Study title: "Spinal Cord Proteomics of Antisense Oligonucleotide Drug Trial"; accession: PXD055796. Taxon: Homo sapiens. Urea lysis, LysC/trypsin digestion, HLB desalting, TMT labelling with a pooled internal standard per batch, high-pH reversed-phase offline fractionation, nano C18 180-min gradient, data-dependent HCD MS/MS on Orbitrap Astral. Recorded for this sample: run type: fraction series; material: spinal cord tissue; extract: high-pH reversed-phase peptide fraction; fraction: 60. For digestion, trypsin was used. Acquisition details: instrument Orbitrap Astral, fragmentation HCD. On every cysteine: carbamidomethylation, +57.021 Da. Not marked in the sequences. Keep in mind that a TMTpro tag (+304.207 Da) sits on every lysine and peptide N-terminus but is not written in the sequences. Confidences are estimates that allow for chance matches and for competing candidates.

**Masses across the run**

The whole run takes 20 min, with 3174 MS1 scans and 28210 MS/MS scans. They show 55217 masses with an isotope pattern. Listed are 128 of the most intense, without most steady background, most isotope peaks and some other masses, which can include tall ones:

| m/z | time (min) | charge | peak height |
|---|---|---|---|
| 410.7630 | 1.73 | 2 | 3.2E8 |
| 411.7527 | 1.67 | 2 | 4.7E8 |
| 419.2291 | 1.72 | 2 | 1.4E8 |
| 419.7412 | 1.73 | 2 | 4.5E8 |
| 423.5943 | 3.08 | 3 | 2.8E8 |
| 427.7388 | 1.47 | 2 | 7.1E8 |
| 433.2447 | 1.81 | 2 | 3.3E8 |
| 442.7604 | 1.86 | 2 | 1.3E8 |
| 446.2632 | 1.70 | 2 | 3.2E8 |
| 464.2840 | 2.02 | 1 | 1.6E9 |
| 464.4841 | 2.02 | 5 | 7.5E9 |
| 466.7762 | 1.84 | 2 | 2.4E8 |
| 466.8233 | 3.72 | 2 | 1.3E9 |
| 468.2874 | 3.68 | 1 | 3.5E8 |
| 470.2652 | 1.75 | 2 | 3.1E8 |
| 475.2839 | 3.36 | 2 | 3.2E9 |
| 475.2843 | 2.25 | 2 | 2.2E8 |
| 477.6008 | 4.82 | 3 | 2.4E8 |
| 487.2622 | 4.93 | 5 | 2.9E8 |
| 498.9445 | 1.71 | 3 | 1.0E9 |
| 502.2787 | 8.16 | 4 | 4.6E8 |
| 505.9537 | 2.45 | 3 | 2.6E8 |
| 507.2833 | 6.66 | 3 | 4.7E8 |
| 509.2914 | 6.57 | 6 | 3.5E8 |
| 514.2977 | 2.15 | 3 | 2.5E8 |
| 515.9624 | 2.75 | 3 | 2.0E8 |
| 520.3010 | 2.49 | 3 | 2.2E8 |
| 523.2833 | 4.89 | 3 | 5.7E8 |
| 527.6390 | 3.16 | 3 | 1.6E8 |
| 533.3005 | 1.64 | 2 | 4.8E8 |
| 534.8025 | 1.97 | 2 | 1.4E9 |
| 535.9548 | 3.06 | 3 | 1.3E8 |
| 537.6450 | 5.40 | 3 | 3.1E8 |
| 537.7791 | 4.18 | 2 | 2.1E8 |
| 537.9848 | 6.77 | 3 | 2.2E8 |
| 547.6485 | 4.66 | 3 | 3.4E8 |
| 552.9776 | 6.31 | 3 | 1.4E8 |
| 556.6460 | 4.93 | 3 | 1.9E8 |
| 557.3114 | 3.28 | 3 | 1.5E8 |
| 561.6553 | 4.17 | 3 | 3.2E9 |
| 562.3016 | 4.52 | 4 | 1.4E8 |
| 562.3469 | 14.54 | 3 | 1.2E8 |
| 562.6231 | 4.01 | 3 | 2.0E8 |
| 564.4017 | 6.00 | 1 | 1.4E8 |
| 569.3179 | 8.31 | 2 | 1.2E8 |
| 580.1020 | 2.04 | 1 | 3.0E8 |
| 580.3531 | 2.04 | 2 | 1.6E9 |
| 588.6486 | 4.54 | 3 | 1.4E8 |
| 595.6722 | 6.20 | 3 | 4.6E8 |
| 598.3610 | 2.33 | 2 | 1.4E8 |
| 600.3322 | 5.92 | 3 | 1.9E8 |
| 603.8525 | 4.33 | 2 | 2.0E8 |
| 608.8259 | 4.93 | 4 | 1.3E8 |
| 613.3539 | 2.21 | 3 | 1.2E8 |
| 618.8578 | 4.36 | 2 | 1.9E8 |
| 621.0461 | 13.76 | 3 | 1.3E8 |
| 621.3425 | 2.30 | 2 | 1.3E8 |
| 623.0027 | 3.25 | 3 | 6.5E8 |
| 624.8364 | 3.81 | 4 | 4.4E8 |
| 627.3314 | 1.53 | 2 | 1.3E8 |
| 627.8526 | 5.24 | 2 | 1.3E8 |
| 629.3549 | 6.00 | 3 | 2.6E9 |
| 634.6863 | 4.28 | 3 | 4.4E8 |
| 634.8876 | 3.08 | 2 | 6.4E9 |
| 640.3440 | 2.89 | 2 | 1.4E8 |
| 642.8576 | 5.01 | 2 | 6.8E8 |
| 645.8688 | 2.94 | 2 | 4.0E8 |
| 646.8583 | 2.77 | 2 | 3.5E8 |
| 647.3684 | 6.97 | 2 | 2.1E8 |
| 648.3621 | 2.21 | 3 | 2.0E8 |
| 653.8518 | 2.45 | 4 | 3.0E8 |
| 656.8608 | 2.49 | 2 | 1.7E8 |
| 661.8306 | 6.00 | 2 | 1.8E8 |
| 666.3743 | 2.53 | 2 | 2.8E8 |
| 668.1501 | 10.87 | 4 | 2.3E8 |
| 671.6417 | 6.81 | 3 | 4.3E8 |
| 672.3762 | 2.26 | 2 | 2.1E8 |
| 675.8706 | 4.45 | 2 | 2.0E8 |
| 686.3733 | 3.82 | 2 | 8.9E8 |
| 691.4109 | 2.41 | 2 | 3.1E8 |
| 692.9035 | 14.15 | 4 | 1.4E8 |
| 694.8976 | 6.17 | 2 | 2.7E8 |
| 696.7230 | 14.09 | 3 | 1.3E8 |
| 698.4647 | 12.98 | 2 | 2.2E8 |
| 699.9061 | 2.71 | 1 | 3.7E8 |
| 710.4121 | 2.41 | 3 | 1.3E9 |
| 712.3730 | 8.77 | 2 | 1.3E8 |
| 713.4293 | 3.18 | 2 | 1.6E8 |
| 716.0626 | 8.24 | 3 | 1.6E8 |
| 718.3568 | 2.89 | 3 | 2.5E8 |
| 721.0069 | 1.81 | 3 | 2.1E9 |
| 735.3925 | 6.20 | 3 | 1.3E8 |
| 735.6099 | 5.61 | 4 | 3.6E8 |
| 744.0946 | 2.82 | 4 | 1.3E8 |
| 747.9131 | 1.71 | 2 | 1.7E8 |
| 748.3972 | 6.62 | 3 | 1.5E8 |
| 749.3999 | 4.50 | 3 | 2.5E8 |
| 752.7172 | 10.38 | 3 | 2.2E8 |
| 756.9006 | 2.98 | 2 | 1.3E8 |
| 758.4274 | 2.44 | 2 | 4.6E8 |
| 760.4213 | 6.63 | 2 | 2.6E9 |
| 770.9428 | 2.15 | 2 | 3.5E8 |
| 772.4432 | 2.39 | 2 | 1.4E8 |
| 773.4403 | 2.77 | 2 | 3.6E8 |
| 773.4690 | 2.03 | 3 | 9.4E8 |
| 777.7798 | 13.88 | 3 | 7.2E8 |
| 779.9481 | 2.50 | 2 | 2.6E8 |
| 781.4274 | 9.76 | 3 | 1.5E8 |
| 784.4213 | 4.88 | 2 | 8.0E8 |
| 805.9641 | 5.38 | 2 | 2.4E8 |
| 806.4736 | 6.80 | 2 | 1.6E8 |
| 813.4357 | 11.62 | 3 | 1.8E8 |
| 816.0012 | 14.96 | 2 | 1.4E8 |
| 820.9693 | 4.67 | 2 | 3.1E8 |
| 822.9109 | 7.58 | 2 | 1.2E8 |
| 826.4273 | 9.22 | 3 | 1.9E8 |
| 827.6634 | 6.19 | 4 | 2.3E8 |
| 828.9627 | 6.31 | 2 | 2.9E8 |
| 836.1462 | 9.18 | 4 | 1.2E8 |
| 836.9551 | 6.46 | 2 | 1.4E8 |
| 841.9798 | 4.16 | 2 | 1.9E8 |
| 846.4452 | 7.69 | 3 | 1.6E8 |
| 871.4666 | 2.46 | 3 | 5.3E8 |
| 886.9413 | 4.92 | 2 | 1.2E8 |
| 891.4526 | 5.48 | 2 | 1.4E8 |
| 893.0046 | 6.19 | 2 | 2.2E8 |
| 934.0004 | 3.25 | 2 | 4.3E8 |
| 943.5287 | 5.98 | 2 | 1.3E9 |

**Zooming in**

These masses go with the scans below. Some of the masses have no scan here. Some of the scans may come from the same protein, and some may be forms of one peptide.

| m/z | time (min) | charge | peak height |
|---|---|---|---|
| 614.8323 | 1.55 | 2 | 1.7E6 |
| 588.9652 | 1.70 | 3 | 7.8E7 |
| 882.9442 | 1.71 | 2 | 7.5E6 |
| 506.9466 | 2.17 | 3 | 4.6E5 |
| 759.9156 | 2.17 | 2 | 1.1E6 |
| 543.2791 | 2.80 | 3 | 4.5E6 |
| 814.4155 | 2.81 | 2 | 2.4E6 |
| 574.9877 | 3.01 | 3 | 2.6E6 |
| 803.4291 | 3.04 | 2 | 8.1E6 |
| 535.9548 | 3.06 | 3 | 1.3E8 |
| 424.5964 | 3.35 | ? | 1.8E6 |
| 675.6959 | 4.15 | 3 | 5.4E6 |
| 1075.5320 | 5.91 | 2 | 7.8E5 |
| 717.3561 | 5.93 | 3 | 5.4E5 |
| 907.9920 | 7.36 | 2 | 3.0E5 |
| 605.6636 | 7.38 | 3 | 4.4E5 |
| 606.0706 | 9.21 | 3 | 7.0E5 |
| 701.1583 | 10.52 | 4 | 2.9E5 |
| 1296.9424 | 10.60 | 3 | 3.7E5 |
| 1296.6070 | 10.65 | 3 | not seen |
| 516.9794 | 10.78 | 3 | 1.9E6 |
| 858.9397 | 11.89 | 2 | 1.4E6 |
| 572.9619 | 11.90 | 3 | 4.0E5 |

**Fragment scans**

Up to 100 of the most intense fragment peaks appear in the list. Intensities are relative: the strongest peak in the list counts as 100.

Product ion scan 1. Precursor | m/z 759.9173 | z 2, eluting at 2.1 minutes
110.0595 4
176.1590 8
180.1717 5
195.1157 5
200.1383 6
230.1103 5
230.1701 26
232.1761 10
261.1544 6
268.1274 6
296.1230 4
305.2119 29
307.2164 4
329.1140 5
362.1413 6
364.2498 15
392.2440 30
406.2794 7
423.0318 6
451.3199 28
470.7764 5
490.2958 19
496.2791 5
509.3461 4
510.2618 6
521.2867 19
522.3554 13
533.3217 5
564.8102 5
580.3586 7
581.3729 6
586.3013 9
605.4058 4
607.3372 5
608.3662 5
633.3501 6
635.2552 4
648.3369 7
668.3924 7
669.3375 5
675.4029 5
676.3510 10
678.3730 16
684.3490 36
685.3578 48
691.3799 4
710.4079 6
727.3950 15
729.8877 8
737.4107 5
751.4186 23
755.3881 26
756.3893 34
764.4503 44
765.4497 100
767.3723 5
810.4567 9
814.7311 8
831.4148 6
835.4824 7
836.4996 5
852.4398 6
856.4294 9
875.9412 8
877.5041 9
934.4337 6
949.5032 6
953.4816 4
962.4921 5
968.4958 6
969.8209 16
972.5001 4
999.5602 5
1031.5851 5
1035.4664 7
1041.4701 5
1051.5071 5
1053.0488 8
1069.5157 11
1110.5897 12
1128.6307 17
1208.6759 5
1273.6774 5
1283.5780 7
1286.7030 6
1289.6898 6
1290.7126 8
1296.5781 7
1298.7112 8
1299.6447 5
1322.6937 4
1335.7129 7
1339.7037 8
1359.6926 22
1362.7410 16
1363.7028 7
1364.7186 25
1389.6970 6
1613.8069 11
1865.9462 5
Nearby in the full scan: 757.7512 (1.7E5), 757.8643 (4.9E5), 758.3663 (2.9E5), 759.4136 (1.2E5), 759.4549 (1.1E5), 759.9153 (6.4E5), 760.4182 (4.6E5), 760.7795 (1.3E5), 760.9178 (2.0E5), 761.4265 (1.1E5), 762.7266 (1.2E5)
Rank 1: SEYAPSEK
Conf.: 99%
Protein: Phytanoyl-CoA dioxygenase, peroxisomal (PHYH, O14832)
Explained peaks: 451.3199 y1+, 580.3586 y2+, 764.4503 y4+, 835.4824 y5+, 392.2440 b1+, 521.2867 b2+, 684.3490 b3+, 755.3881 b4+, 852.4398 b5+, 364.2498 a1+, 727.3950 a4+, 305.2119 intact tag

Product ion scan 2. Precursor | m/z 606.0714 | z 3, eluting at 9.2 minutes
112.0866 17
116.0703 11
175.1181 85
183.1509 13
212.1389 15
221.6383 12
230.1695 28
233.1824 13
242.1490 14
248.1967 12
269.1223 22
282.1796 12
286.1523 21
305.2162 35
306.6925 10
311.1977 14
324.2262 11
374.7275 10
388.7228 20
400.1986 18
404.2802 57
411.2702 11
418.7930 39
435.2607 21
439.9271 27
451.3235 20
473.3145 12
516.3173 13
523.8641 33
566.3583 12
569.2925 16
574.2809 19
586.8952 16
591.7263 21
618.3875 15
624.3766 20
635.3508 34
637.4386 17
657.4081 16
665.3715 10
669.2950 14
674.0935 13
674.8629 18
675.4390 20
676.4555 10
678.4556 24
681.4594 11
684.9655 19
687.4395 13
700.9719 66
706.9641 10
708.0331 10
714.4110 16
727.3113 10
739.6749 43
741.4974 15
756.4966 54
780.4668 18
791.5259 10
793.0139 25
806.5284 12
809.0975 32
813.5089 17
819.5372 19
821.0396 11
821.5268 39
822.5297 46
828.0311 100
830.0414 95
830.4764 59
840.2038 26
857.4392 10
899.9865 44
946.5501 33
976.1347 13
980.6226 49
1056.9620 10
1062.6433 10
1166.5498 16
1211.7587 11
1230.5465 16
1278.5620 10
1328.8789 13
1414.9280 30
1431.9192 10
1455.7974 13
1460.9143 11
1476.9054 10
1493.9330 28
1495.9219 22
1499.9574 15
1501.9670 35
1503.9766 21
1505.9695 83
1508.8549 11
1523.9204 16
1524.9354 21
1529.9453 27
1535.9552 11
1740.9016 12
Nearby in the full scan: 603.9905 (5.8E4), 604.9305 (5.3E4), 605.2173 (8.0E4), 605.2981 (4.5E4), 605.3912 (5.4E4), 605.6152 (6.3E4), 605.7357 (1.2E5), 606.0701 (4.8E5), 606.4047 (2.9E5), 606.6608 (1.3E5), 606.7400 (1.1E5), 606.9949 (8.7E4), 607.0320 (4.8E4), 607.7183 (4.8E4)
Rank 1: VKPLLLQLQR
Conf.: 99%
Protein: Cullin-7 (CUL7, Q14999)
Explained peaks: 175.1181 y1+, 657.4081 y5+, 980.6226 y8+, 706.9641 y9++, 404.2802 b1+, 418.7930 b2++, 523.8641 b4++, 700.9719 b7++, 286.1523 y2-NH3+, 112.0866 immonium R-NH3

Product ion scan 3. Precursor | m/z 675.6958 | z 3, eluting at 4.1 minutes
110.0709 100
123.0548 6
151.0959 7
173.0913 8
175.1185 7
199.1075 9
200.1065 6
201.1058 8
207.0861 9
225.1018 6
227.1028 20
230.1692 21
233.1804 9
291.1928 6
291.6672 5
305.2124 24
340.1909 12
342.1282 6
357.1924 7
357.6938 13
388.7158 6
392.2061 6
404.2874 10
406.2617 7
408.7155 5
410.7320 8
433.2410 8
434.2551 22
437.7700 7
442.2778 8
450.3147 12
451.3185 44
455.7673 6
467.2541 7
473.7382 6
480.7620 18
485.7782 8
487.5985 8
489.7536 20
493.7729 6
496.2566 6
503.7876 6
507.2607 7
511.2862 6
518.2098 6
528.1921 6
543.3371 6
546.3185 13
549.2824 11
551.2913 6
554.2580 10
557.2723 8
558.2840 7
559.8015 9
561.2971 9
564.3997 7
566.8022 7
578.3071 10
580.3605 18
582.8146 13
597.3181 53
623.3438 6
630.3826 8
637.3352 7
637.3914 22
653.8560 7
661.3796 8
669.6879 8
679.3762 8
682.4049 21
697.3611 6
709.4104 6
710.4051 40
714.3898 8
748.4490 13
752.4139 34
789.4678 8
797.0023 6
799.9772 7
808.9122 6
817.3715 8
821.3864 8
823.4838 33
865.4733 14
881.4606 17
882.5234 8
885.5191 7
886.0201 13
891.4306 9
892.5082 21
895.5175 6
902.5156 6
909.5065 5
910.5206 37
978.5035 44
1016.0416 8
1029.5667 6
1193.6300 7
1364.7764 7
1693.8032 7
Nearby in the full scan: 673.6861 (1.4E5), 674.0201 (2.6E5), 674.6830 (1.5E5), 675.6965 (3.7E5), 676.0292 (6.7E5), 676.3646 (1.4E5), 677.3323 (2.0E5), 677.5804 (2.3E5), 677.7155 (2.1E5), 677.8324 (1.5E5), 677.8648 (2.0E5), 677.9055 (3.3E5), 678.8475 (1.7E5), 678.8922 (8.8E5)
Rank 1: EYILSHPEDGEK
Conf.: 99%
Protein: Dedicator of cytokinesis protein 4 (DOCK4, Q8N1I0)
Explained peaks: 451.3185 y1+, 580.3605 y2+, 637.3914 y3+, 752.4139 y4+, 881.4606 y5+, 978.5035 y6+, 489.7536 y6++, 558.2840 y7++, 434.2551 b1+, 597.3181 b2+, 710.4051 b3+, 823.4838 b4+, 910.5206 b5+, 637.3352 b8++, 549.2824 y7-H2O++, 892.5082 b5-H2O+, 1029.5667 b6-H2O+, 406.2617 a1+, 682.4049 a3+, 882.5234 a5+, 669.6879 precursor-H2O+++, 199.1075 internal PE-CO, 227.1028 internal PE, 342.1282 internal PED, 528.1921 internal PEDGE, 110.0709 immonium H, 305.2124 intact tag

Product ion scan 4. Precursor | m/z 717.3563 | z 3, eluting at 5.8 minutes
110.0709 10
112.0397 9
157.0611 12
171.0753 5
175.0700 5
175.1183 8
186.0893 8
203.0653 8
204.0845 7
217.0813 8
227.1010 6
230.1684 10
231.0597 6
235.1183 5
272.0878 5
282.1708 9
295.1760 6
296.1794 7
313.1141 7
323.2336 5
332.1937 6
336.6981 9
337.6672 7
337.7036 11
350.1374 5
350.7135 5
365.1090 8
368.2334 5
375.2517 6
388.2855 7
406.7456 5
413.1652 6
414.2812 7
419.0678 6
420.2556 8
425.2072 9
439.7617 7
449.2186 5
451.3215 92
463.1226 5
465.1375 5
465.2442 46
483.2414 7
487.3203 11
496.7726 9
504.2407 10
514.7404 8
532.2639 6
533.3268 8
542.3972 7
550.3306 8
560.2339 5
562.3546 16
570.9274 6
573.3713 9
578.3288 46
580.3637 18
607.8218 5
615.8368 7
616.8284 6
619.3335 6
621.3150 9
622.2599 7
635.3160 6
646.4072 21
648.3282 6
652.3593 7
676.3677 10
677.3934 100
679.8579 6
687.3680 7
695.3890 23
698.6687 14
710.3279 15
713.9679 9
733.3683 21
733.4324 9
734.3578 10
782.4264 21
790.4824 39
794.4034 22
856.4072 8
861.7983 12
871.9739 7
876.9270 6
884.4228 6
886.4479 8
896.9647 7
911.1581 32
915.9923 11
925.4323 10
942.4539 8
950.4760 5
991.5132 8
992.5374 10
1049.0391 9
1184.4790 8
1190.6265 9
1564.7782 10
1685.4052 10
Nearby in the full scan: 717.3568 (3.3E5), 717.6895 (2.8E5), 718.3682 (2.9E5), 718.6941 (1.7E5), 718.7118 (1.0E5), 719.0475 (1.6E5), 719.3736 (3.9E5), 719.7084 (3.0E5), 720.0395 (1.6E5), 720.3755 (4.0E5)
Rank 1: CIVLSDDTCSDEK
Conf.: 99%
Protein: Transitional endoplasmic reticulum ATPase (VCP, P55072)
Explained peaks: 451.3215 y1+, 580.3637 y2+, 695.3890 y3+, 782.4264 y4+, 942.4539 y5+, 465.2442 b1+, 578.3288 b2+, 677.3934 b3+, 790.4824 b4+, 992.5374 b6+, 562.3546 y2-H2O+, 282.1708 y2-NH3++, 925.4323 y5-NH3+, 550.3306 a2+

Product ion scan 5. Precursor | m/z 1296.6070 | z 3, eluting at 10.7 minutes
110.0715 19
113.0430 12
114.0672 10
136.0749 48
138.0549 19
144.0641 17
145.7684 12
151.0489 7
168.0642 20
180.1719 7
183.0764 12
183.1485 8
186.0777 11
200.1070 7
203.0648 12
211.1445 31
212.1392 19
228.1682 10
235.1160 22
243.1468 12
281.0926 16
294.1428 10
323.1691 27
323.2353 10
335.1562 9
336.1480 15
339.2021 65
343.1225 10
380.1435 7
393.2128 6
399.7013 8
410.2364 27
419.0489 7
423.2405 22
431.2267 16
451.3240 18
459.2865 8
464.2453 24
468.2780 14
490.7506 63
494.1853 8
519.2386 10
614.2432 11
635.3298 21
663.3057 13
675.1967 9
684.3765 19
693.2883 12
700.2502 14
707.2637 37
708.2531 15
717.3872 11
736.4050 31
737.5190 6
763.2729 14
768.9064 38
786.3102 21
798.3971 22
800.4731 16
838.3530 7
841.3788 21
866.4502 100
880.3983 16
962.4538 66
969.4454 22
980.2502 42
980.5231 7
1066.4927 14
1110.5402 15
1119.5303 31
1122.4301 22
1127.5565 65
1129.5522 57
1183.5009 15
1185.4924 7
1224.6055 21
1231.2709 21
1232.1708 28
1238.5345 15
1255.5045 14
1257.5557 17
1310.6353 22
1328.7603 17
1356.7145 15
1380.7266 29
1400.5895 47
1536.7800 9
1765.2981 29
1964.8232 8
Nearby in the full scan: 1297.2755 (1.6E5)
Rank 1: NSEYVTEPIQAYIIPSGDAHQSEYIAPCDCR
Conf.: 90%
Protein: Xaa-Pro aminopeptidase 1 (XPNPEP1, Q9NQW7)
Explained peaks: 335.1562 y2+, 707.2637 y5+, 1183.5009 y9+, 635.3298 b3+, 798.3971 b4+, 1127.5565 b7+, 1224.6055 b8+, 1536.7800 b11+, 1110.5402 b7-NH3+, 110.0715 immonium H, 136.0749 immonium Y

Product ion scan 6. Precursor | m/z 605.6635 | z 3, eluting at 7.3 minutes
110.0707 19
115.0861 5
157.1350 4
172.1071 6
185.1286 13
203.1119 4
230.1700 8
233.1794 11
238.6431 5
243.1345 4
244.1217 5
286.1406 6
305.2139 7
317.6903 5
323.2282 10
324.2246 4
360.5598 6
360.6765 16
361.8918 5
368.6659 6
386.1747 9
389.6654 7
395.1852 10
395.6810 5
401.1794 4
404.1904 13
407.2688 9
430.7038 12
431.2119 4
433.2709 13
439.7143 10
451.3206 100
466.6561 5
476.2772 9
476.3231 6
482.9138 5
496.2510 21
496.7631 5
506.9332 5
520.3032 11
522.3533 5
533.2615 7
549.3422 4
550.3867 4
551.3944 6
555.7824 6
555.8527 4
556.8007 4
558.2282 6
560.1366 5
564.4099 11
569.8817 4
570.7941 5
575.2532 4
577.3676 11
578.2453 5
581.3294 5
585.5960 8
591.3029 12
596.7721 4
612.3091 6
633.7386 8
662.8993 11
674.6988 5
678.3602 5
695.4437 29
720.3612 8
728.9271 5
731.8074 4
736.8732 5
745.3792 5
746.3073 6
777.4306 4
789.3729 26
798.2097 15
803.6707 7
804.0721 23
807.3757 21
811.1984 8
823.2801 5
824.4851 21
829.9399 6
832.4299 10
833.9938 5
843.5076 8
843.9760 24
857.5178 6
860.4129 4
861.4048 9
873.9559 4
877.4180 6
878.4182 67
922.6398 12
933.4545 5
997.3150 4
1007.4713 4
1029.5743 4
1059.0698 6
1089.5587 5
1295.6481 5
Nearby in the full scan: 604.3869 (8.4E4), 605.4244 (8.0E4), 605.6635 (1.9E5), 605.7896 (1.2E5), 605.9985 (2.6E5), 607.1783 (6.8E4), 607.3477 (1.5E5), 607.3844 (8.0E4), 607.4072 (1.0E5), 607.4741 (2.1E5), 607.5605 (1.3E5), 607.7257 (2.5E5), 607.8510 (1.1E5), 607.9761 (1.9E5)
Rank 1: GNDESAIEMIK
Conf.: 99%
Protein: WD repeat-containing protein 11 (WDR11, Q9BZH6)
Explained peaks: 451.3206 y1+, 564.4099 y2+, 695.4437 y3+, 824.4851 y4+, 476.2772 b2+, 591.3029 b3+, 807.3757 b5+, 878.4182 b6+, 789.3729 b5-H2O+, 860.4129 b6-H2O+, 861.4048 b6-NH3+, 305.2139 intact tag

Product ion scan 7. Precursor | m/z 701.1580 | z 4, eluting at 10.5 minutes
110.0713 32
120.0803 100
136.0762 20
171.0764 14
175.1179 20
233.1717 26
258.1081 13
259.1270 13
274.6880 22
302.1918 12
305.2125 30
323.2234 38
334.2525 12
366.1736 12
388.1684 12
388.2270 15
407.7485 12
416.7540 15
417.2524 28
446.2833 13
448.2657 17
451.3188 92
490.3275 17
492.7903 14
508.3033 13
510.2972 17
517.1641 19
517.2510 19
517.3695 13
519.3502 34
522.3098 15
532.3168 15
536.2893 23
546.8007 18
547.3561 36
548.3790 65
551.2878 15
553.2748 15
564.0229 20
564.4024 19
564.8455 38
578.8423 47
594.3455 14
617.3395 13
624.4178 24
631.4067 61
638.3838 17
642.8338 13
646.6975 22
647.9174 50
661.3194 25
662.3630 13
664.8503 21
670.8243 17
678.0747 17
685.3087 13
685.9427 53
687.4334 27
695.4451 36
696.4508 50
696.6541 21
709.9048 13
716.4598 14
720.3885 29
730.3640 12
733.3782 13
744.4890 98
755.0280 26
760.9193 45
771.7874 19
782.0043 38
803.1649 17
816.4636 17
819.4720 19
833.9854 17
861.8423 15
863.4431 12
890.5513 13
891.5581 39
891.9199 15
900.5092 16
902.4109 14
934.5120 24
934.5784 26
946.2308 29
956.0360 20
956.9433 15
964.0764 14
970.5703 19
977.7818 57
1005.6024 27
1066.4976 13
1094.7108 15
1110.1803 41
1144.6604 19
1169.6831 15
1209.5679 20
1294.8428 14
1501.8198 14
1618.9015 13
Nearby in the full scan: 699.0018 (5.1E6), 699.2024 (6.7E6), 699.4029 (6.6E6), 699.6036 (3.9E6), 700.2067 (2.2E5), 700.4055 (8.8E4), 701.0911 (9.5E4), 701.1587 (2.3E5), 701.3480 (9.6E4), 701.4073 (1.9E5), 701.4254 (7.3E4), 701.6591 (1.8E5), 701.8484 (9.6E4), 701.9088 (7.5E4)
Rank 1: IVNIFNGTSCPSLGGKPK
Conf.: 99%
Protein: Caspase-9 (CASP9, P55211)
Explained peaks: 451.3188 y1+, 548.3790 y2+, 274.6880 y2++, 519.3502 y4++, 1094.7108 y5+, 1294.8428 y7+, 647.9174 y7++, 696.4508 y8++, 956.0360 y13++, 517.3695 b2+, 631.4067 b3+, 744.4890 b4+, 891.5581 b5+, 1005.6024 b6+, 687.4334 y8-H2O++, 696.6541 precursor-H2O++++, 120.0803 immonium F, 305.2125 intact tag

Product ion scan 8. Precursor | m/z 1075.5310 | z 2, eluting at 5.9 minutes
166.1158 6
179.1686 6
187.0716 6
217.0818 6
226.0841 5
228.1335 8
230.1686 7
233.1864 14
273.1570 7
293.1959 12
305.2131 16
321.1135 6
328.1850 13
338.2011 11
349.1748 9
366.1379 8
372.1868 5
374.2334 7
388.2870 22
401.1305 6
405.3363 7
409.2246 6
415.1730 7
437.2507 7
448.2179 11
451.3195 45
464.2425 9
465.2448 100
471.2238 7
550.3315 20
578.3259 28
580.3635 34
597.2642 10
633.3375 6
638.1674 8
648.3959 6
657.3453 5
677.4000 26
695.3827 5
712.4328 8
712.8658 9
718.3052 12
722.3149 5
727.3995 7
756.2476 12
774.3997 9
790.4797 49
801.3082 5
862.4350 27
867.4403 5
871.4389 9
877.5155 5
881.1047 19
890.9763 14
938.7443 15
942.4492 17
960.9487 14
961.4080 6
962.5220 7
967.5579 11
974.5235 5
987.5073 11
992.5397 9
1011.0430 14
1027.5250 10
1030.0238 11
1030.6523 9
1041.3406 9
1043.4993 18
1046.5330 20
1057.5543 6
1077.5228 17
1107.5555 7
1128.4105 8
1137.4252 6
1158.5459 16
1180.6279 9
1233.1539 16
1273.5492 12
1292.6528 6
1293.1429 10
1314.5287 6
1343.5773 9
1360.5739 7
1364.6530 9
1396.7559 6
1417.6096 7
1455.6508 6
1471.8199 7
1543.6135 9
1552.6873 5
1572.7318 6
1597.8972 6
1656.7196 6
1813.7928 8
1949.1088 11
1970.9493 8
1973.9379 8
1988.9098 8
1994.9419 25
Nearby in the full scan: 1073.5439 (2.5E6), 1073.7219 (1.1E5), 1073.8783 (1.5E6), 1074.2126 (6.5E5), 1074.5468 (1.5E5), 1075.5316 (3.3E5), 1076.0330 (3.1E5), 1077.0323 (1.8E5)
Same neutral mass as scan 4, in a different charge state and at about the same time. Shared peaks include that scan's b2+, b3+, b4+, b6+, y1+, y2+, y3+ and y5+.
Rank 1: CIVLSDDTCSDEK
Conf.: 99%
Protein: Transitional endoplasmic reticulum ATPase (VCP, P55072)
Explained peaks: 451.3195 y1+, 580.3635 y2+, 695.3827 y3+, 942.4492 y5+, 1043.4993 y6+, 1158.5459 y7+, 1273.5492 y8+, 1360.5739 y9+, 1572.7318 y11+, 465.2448 b1+, 578.3259 b2+, 677.4000 b3+, 790.4797 b4+, 877.5155 b5+, 992.5397 b6+, 1107.5555 b7+, 1455.6508 b10+, 1343.5773 y9-NH3+, 974.5235 b6-H2O+, 1552.6873 b11-H2O+, 437.2507 a1+, 550.3315 a2+, 305.2131 intact tag

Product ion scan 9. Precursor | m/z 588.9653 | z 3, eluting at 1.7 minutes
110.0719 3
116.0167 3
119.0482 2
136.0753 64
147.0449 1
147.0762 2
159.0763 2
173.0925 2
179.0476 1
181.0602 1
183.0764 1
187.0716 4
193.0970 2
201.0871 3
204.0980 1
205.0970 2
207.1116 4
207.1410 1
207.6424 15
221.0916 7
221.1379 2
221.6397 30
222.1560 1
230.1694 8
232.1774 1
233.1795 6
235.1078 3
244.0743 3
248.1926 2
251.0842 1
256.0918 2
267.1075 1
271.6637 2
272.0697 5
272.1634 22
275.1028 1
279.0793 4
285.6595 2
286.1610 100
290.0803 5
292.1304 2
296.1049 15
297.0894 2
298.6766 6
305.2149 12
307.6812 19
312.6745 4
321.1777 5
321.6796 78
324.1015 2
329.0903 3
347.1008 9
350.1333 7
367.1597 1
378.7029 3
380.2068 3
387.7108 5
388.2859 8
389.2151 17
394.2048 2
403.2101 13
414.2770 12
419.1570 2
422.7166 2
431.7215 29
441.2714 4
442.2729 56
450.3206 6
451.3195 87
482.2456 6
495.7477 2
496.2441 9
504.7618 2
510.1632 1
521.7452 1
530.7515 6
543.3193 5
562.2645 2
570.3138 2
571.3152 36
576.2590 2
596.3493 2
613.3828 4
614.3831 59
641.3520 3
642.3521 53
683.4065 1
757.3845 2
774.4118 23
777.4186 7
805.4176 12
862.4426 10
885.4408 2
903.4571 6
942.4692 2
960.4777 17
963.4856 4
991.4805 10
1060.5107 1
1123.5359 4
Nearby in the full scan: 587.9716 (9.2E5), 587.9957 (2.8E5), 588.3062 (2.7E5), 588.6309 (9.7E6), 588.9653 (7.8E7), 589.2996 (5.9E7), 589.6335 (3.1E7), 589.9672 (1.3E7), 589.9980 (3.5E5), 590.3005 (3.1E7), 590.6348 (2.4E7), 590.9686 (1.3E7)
Rank 1: HEAYGECYK
Conf.: 99%
Protein: Collagen alpha-2(VI) chain (COL6A2, P12110)
Explained peaks: 451.3195 y1+, 614.3831 y2+, 774.4118 y3+, 387.7108 y3++, 903.4571 y4+, 960.4777 y5+, 1123.5359 y6+, 442.2729 b1+, 221.6397 b1++, 571.3152 b2+, 286.1610 b2++, 642.3521 b3+, 321.6796 b3++, 805.4176 b4+, 403.2101 b4++, 862.4426 b5+, 431.7215 b5++, 991.4805 b6+, 496.2441 b6++, 576.2590 b7++, 757.3845 y3-NH3+, 885.4408 y4-H2O+, 942.4692 y5-H2O+, 312.6745 b3-H2O++, 394.2048 b4-H2O++, 422.7166 b5-H2O++, 414.2770 a1+, 543.3193 a2+, 777.4186 a4+, 963.4856 a6+, 159.0763 internal GE-CO, 173.0925 internal EA-CO, 183.0764 internal EA-H2O, 187.0716 internal GE, 193.0970 internal YG-CO, 201.0871 internal EA, 207.1116 internal AY-CO, 221.0916 internal YG, 235.1078 internal AY, 272.0697 internal EC-H2O, 290.0803 internal EC, 292.1304 internal AYG, 296.1049 internal CY-CO, 324.1015 internal CY, 329.0903 internal GEC-H2O, 347.1008 internal GEC, 350.1333 internal YGE, 510.1632 internal YGEC, 110.0719 immonium H, 136.0753 immonium Y, 305.2149 intact tag

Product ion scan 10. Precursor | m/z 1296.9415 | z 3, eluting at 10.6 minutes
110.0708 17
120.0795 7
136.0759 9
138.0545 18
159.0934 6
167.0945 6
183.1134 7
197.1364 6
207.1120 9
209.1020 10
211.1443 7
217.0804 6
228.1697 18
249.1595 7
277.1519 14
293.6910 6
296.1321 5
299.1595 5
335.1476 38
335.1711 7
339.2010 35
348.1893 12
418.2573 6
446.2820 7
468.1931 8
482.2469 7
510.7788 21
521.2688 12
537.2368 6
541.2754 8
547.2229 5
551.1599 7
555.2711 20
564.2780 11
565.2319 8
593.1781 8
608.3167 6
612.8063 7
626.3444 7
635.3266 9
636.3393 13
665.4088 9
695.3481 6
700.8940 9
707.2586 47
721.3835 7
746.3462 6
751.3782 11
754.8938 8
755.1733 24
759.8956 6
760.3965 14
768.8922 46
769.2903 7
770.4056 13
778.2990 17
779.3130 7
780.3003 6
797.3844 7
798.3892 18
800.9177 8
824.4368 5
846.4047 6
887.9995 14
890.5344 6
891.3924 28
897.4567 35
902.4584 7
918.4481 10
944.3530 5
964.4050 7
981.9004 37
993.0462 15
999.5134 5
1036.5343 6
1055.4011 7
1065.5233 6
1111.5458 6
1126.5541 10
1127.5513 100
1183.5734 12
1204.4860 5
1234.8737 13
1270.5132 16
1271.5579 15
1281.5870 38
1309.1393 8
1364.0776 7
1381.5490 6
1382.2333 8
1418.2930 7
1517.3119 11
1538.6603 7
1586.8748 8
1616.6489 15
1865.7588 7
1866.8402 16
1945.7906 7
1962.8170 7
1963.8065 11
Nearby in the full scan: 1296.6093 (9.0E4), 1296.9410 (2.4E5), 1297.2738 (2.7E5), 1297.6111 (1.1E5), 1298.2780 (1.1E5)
Rank 1: NSEYVTEPIQAYIIPSGDAHQSEYIAPCDCR at M+1
Conf.: 90%
Protein: Xaa-Pro aminopeptidase 1 (XPNPEP1, Q9NQW7)
Explained peaks: 335.1476 y2+, 707.2586 y5+, 778.2990 y6+, 891.3924 y7+, 1270.5132 y10+, 1865.7588 y16+, 1962.8170 y17+, 981.9004 y17++, 635.3266 b3+, 798.3892 b4+, 897.4567 b5+, 1127.5513 b7+, 217.0804 y3-NH3++, 593.1781 y4-NH3+, 1381.5490 y11-NH3+, 1945.7906 y17-NH3+, 339.2010 internal PIQ, 348.1893 internal AYI, 565.2319 internal PSGDAH, 110.0708 immonium H, 136.0759 immonium Y, 1963.8065 y17+ iso1

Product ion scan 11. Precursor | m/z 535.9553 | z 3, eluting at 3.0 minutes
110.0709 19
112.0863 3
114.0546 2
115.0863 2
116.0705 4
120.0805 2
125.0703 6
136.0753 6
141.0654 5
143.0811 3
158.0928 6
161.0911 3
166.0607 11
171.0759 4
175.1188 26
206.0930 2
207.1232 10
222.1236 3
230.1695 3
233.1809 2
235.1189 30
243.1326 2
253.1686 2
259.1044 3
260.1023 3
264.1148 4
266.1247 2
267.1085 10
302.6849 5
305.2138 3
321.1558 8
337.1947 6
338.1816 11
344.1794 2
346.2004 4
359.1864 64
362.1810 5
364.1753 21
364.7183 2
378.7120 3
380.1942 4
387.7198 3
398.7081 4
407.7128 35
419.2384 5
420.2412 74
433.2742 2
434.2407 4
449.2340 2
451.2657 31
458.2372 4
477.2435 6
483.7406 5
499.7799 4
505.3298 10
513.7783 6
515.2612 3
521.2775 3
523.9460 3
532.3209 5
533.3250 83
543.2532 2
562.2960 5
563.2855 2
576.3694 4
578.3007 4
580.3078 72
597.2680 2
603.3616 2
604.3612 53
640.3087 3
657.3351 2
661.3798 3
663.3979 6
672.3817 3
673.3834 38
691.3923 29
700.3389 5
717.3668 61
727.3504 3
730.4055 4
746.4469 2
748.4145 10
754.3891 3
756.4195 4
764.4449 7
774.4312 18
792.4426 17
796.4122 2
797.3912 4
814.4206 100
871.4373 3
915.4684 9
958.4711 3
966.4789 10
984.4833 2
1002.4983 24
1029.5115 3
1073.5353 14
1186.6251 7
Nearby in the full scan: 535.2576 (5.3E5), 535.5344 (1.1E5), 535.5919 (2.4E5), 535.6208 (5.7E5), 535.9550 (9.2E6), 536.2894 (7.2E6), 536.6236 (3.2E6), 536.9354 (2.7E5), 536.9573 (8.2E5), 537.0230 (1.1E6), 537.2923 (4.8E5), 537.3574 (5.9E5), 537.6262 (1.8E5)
Rank 1: DIASTPHELYR
Conf.: 99%
Protein: Collagen alpha-2(VI) chain (COL6A2, P12110)
Explained peaks: 175.1188 y1+, 338.1816 y2+, 451.2657 y3+, 580.3078 y4+, 717.3668 y5+, 359.1864 y5++, 814.4206 y6+, 407.7128 y6++, 915.4684 y7+, 458.2372 y7++, 1002.4983 y8+, 1073.5353 y9+, 1186.6251 y10+, 420.2412 b1+, 533.3250 b2+, 604.3612 b3+, 691.3923 b4+, 792.4426 b5+, 513.7783 b7++, 578.3007 b8++, 158.0928 y1-NH3+, 321.1558 y2-NH3+, 434.2407 y3-NH3+, 562.2960 y4-H2O+, 563.2855 y4-NH3+, 700.3389 y5-NH3+, 796.4122 y6-H2O+, 797.3912 y6-NH3+, 398.7081 y6-H2O++, 449.2340 y7-H2O++, 984.4833 y8-H2O+, 673.3834 b4-H2O+, 774.4312 b5-H2O+, 505.3298 a2+, 576.3694 a3+, 663.3979 a4+, 764.4449 a5+, 207.1232 internal PH-CO, 235.1189 internal PH, 243.1326 internal EL, 267.1085 internal HE, 362.1810 internal HEL-H2O, 380.1942 internal HEL, 477.2435 internal PHEL, 543.2532 internal HELY, 640.3087 internal PHELY, 110.0709 immonium H, 112.0863 immonium R-NH3, 136.0753 immonium Y, 305.2138 intact tag

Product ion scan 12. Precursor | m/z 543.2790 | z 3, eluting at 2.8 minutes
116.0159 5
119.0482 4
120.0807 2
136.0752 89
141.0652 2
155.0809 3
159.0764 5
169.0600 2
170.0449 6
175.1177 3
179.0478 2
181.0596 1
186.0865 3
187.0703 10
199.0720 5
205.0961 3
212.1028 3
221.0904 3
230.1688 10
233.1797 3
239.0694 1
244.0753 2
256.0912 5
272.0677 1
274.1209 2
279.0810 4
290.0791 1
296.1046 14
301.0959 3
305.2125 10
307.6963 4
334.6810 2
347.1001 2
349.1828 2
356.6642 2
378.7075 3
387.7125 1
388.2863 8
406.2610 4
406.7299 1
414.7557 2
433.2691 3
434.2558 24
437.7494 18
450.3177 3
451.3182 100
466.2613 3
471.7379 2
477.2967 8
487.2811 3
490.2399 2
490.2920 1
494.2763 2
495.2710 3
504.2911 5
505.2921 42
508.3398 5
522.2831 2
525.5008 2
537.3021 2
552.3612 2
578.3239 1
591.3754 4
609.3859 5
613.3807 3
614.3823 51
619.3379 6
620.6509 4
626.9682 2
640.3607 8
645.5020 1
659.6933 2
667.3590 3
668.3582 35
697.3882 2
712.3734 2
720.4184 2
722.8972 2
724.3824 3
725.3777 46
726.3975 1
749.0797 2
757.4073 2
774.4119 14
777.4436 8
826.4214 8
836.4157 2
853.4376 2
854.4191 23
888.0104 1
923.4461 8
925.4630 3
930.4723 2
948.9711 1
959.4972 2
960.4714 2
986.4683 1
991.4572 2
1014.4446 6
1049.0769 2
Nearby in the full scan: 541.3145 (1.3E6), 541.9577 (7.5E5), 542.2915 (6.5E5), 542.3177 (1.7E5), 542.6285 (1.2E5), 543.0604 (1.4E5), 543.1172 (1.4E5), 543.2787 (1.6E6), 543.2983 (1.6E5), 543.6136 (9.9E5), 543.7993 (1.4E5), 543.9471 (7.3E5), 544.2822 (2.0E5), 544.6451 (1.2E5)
Relative to scan 9, this peptide measures about 137.06 Da lighter. The peaks in common include scan 9's y1+, y2+, y3+, y3++ and y5+. Shifted by that mass: scan 9's b2+ to 434.2558 (b1+ here), b3+ to 505.2921 (b2+ here), b4+ to 668.3582 (b3+ here), b5+ to 725.3777 (b4+ here), b6+ to 854.4191 (b5+ here).
Rank 1: EAYGECYK
Conf.: 99%
Protein: Collagen alpha-2(VI) chain (COL6A2, P12110)
Explained peaks: 451.3182 y1+, 614.3823 y2+, 307.6963 y2++, 774.4119 y3+, 387.7125 y3++, 960.4714 y5+, 434.2558 b1+, 505.2921 b2+, 668.3582 b3+, 725.3777 b4+, 854.4191 b5+, 1014.4446 b6+, 471.7379 y5-H2O++, 487.2811 b2-H2O+, 836.4157 b5-H2O+, 406.2610 a1+, 477.2967 a2+, 640.3607 a3+, 826.4214 a5+, 159.0764 internal GE-CO, 169.0600 internal GE-H2O, 187.0703 internal GE, 221.0904 internal YG, 272.0677 internal EC-H2O, 290.0791 internal EC, 347.1001 internal GEC, 136.0752 immonium Y, 305.2125 intact tag

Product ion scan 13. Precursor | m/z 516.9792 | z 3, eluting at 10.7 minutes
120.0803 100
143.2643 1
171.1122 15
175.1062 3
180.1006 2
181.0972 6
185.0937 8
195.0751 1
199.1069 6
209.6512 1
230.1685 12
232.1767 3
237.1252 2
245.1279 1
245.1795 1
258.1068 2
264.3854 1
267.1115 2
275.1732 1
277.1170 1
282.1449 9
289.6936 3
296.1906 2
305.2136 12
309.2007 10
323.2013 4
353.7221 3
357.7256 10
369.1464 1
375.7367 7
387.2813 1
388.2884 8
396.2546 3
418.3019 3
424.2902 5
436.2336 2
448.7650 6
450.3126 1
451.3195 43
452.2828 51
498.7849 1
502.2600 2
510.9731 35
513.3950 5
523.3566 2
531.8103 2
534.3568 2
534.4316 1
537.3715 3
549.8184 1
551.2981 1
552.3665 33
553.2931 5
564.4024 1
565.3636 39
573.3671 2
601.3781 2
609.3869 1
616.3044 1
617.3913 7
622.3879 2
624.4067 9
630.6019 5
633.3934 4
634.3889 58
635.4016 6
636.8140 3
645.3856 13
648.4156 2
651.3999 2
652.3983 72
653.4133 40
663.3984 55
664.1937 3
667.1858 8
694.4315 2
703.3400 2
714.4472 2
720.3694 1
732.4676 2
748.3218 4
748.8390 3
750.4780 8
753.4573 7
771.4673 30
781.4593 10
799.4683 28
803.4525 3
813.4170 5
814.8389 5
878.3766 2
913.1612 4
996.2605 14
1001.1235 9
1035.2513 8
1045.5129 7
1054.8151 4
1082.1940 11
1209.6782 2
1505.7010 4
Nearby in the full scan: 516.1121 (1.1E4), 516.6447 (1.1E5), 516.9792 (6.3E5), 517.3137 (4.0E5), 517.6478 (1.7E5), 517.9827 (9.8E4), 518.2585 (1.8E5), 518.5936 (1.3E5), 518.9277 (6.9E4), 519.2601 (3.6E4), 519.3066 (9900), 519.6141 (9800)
Rank 1: not identified

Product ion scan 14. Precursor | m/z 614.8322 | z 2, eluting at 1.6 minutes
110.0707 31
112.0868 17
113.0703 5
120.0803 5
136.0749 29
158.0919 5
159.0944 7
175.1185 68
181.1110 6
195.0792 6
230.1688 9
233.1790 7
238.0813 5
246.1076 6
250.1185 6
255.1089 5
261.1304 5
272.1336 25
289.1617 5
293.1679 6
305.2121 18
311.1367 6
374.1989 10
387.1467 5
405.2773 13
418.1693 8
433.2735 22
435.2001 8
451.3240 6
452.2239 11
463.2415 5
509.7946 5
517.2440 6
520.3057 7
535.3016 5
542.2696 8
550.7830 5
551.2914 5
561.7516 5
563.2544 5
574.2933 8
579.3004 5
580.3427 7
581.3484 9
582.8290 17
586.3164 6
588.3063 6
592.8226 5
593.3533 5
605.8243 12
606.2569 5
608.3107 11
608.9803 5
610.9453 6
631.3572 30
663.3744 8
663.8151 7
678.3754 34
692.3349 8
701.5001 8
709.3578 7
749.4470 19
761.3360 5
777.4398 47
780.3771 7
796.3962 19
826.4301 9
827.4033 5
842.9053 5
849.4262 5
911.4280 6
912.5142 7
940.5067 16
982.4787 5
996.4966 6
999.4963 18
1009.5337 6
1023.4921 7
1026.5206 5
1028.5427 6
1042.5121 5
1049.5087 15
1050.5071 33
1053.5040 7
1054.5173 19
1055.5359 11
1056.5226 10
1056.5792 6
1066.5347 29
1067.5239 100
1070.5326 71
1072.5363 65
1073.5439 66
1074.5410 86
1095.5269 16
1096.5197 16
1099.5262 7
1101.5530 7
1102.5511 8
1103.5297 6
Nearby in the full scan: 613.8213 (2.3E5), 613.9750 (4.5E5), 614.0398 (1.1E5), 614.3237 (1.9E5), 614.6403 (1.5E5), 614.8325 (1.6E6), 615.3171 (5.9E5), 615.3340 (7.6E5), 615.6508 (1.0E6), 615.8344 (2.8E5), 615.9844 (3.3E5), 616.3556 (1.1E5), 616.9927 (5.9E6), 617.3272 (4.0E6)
Rank 1: QSTGVYNR
Conf.: 99%
Protein: Leiomodin-1 (LMOD1, P29536)
Explained peaks: 175.1185 y1+, 289.1617 y2+, 452.2239 y3+, 551.2914 y4+, 608.3107 y5+, 709.3578 y6+, 796.3962 y7+, 433.2735 b1+, 520.3057 b2+, 678.3754 b4+, 777.4398 b5+, 940.5067 b6+, 158.0919 y1-NH3+, 272.1336 y2-NH3+, 435.2001 y3-NH3+, 692.3349 y6-NH3+, 405.2773 a1+, 593.3533 a3+, 749.4470 a5+, 912.5142 a6+, 605.8243 precursor-H2O++, 246.1076 internal STG, 112.0868 immonium R-NH3, 136.0749 immonium Y, 305.2121 intact tag

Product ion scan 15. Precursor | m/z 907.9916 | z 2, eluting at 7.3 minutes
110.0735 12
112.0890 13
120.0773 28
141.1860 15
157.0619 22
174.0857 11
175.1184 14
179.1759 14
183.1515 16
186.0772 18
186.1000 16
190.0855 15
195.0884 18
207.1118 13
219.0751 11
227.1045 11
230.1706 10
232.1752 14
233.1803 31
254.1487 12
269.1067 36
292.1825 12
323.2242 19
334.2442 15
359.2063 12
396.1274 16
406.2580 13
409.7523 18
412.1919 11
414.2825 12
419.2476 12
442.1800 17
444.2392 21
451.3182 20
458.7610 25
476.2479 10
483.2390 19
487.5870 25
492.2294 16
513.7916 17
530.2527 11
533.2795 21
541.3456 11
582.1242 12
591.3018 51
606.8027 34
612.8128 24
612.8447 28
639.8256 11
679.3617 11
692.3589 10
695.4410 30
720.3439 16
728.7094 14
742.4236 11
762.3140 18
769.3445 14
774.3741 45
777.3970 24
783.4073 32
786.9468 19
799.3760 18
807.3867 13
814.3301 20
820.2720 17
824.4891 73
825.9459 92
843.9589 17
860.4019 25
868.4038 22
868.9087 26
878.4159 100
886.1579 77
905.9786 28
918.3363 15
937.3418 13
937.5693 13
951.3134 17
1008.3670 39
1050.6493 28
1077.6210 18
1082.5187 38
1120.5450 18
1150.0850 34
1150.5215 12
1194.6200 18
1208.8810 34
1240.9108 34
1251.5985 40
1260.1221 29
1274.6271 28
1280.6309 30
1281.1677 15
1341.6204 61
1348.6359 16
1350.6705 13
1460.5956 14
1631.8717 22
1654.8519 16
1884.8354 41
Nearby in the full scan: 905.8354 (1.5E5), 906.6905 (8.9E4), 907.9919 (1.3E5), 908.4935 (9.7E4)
The same neutral mass as scan 6, at another charge and at about the same time. Shared peaks include that scan's b3+, b5+, b6+, y1+, y3+ and y4+.
Rank 1: GNDESAIEMIK
Conf.: 99%
Protein: WD repeat-containing protein 11 (WDR11, Q9BZH6)
Explained peaks: 451.3182 y1+, 695.4410 y3+, 824.4891 y4+, 937.5693 y5+, 612.8447 y8++, 591.3018 b3+, 720.3439 b4+, 807.3867 b5+, 878.4159 b6+, 1120.5450 b8+, 1251.5985 b9+, 1077.6210 y7-H2O+, 860.4019 b6-H2O+, 334.2442 a1+

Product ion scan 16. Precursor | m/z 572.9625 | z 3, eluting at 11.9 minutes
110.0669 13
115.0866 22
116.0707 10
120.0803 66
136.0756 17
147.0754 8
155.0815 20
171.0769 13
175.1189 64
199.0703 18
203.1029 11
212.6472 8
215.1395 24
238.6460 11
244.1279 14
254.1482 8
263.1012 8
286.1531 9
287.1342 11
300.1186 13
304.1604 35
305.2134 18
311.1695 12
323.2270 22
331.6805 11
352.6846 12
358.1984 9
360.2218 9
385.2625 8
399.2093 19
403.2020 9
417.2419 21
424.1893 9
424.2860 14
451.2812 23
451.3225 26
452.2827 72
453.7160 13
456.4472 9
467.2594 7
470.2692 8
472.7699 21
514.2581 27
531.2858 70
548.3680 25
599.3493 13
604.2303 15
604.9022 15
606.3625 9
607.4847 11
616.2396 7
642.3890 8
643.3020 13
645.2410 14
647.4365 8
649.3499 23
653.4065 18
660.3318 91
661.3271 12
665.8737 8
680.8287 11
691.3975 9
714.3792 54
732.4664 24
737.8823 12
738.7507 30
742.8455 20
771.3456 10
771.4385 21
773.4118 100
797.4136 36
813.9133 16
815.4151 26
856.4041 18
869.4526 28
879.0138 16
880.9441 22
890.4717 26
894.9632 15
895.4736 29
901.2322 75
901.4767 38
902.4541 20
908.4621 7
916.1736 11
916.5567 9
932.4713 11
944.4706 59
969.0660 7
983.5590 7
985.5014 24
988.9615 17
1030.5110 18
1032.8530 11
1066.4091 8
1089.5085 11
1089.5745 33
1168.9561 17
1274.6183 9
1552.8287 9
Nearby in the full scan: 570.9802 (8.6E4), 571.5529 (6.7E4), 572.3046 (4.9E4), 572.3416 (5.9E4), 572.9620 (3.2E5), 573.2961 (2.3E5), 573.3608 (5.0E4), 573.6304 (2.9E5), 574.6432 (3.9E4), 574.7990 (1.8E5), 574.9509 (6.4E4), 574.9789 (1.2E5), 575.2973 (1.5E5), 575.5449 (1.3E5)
Rank 1: FFDTELENLER
Conf.: 99%
Protein: Serine/threonine-protein kinase 10 (STK10, O94804)
Explained peaks: 175.1189 y1+, 304.1604 y2+, 417.2419 y3+, 531.2858 y4+, 660.3318 y5+, 773.4118 y6+, 902.4541 y7+, 452.2827 b1+, 599.3493 b2+, 714.3792 b3+, 815.4151 b4+, 944.4706 b5+, 286.1531 y2-H2O+, 287.1342 y2-NH3+, 514.2581 y4-NH3+, 643.3020 y5-NH3+, 985.5014 y8-H2O+, 797.4136 b4-H2O+, 424.2860 a1+, 120.0803 immonium F, 305.2134 intact tag

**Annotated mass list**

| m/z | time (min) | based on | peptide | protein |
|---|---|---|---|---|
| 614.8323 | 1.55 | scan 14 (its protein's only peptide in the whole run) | QSTGVYNR | LMOD1 (rests on one peptide) |
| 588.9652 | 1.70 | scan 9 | HEAYGECYK | COL6A2 |
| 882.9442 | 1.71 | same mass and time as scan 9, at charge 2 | HEAYGECYK | COL6A2 |
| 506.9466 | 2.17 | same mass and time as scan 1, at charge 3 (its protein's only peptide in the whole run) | SEYAPSEK | PHYH (rests on one peptide) |
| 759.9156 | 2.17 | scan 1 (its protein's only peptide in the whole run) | SEYAPSEK | PHYH (rests on one peptide) |
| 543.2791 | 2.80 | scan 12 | EAYGECYK | COL6A2 |
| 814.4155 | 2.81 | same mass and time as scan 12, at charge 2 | EAYGECYK | COL6A2 |
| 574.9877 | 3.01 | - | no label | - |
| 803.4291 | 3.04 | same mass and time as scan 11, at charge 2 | DIASTPHELYR | COL6A2 |
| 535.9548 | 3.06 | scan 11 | DIASTPHELYR | COL6A2 |
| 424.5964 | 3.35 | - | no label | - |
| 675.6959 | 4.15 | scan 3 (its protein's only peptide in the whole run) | EYILSHPEDGEK | DOCK4 (rests on one peptide) |
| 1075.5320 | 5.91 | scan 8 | CIVLSDDTCSDEK | VCP |
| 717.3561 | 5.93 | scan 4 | CIVLSDDTCSDEK | VCP |
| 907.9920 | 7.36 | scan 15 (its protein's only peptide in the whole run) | GNDESAIEMIK | WDR11 (rests on one peptide) |
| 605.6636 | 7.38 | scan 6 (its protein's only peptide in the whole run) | GNDESAIEMIK | WDR11 (rests on one peptide) |
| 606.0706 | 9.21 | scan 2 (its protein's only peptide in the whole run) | VKPLLLQLQR | CUL7 (rests on one peptide) |
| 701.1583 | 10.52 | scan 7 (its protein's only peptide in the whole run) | IVNIFNGTSCPSLGGKPK | CASP9 (rests on one peptide) |
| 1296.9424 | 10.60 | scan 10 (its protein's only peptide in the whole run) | NSEYVTEPIQAYIIPSGDAHQSEYIAPCDCR at M+1 | XPNPEP1 (rests on one peptide) |
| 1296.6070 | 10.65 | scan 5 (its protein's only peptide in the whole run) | NSEYVTEPIQAYIIPSGDAHQSEYIAPCDCR | XPNPEP1 (rests on one peptide) |
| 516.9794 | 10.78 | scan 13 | no label | - |
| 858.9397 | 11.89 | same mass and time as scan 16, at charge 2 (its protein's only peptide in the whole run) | FFDTELENLER | STK10 (rests on one peptide) |
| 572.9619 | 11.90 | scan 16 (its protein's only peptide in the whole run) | FFDTELENLER | STK10 (rests on one peptide) |

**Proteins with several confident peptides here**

- Scans 9, 11 and 12: 3 peptides of Collagen alpha-2(VI) chain (COL6A2, P12110). These scans cover residues 203-213 and 240-248 of its 1019 residues.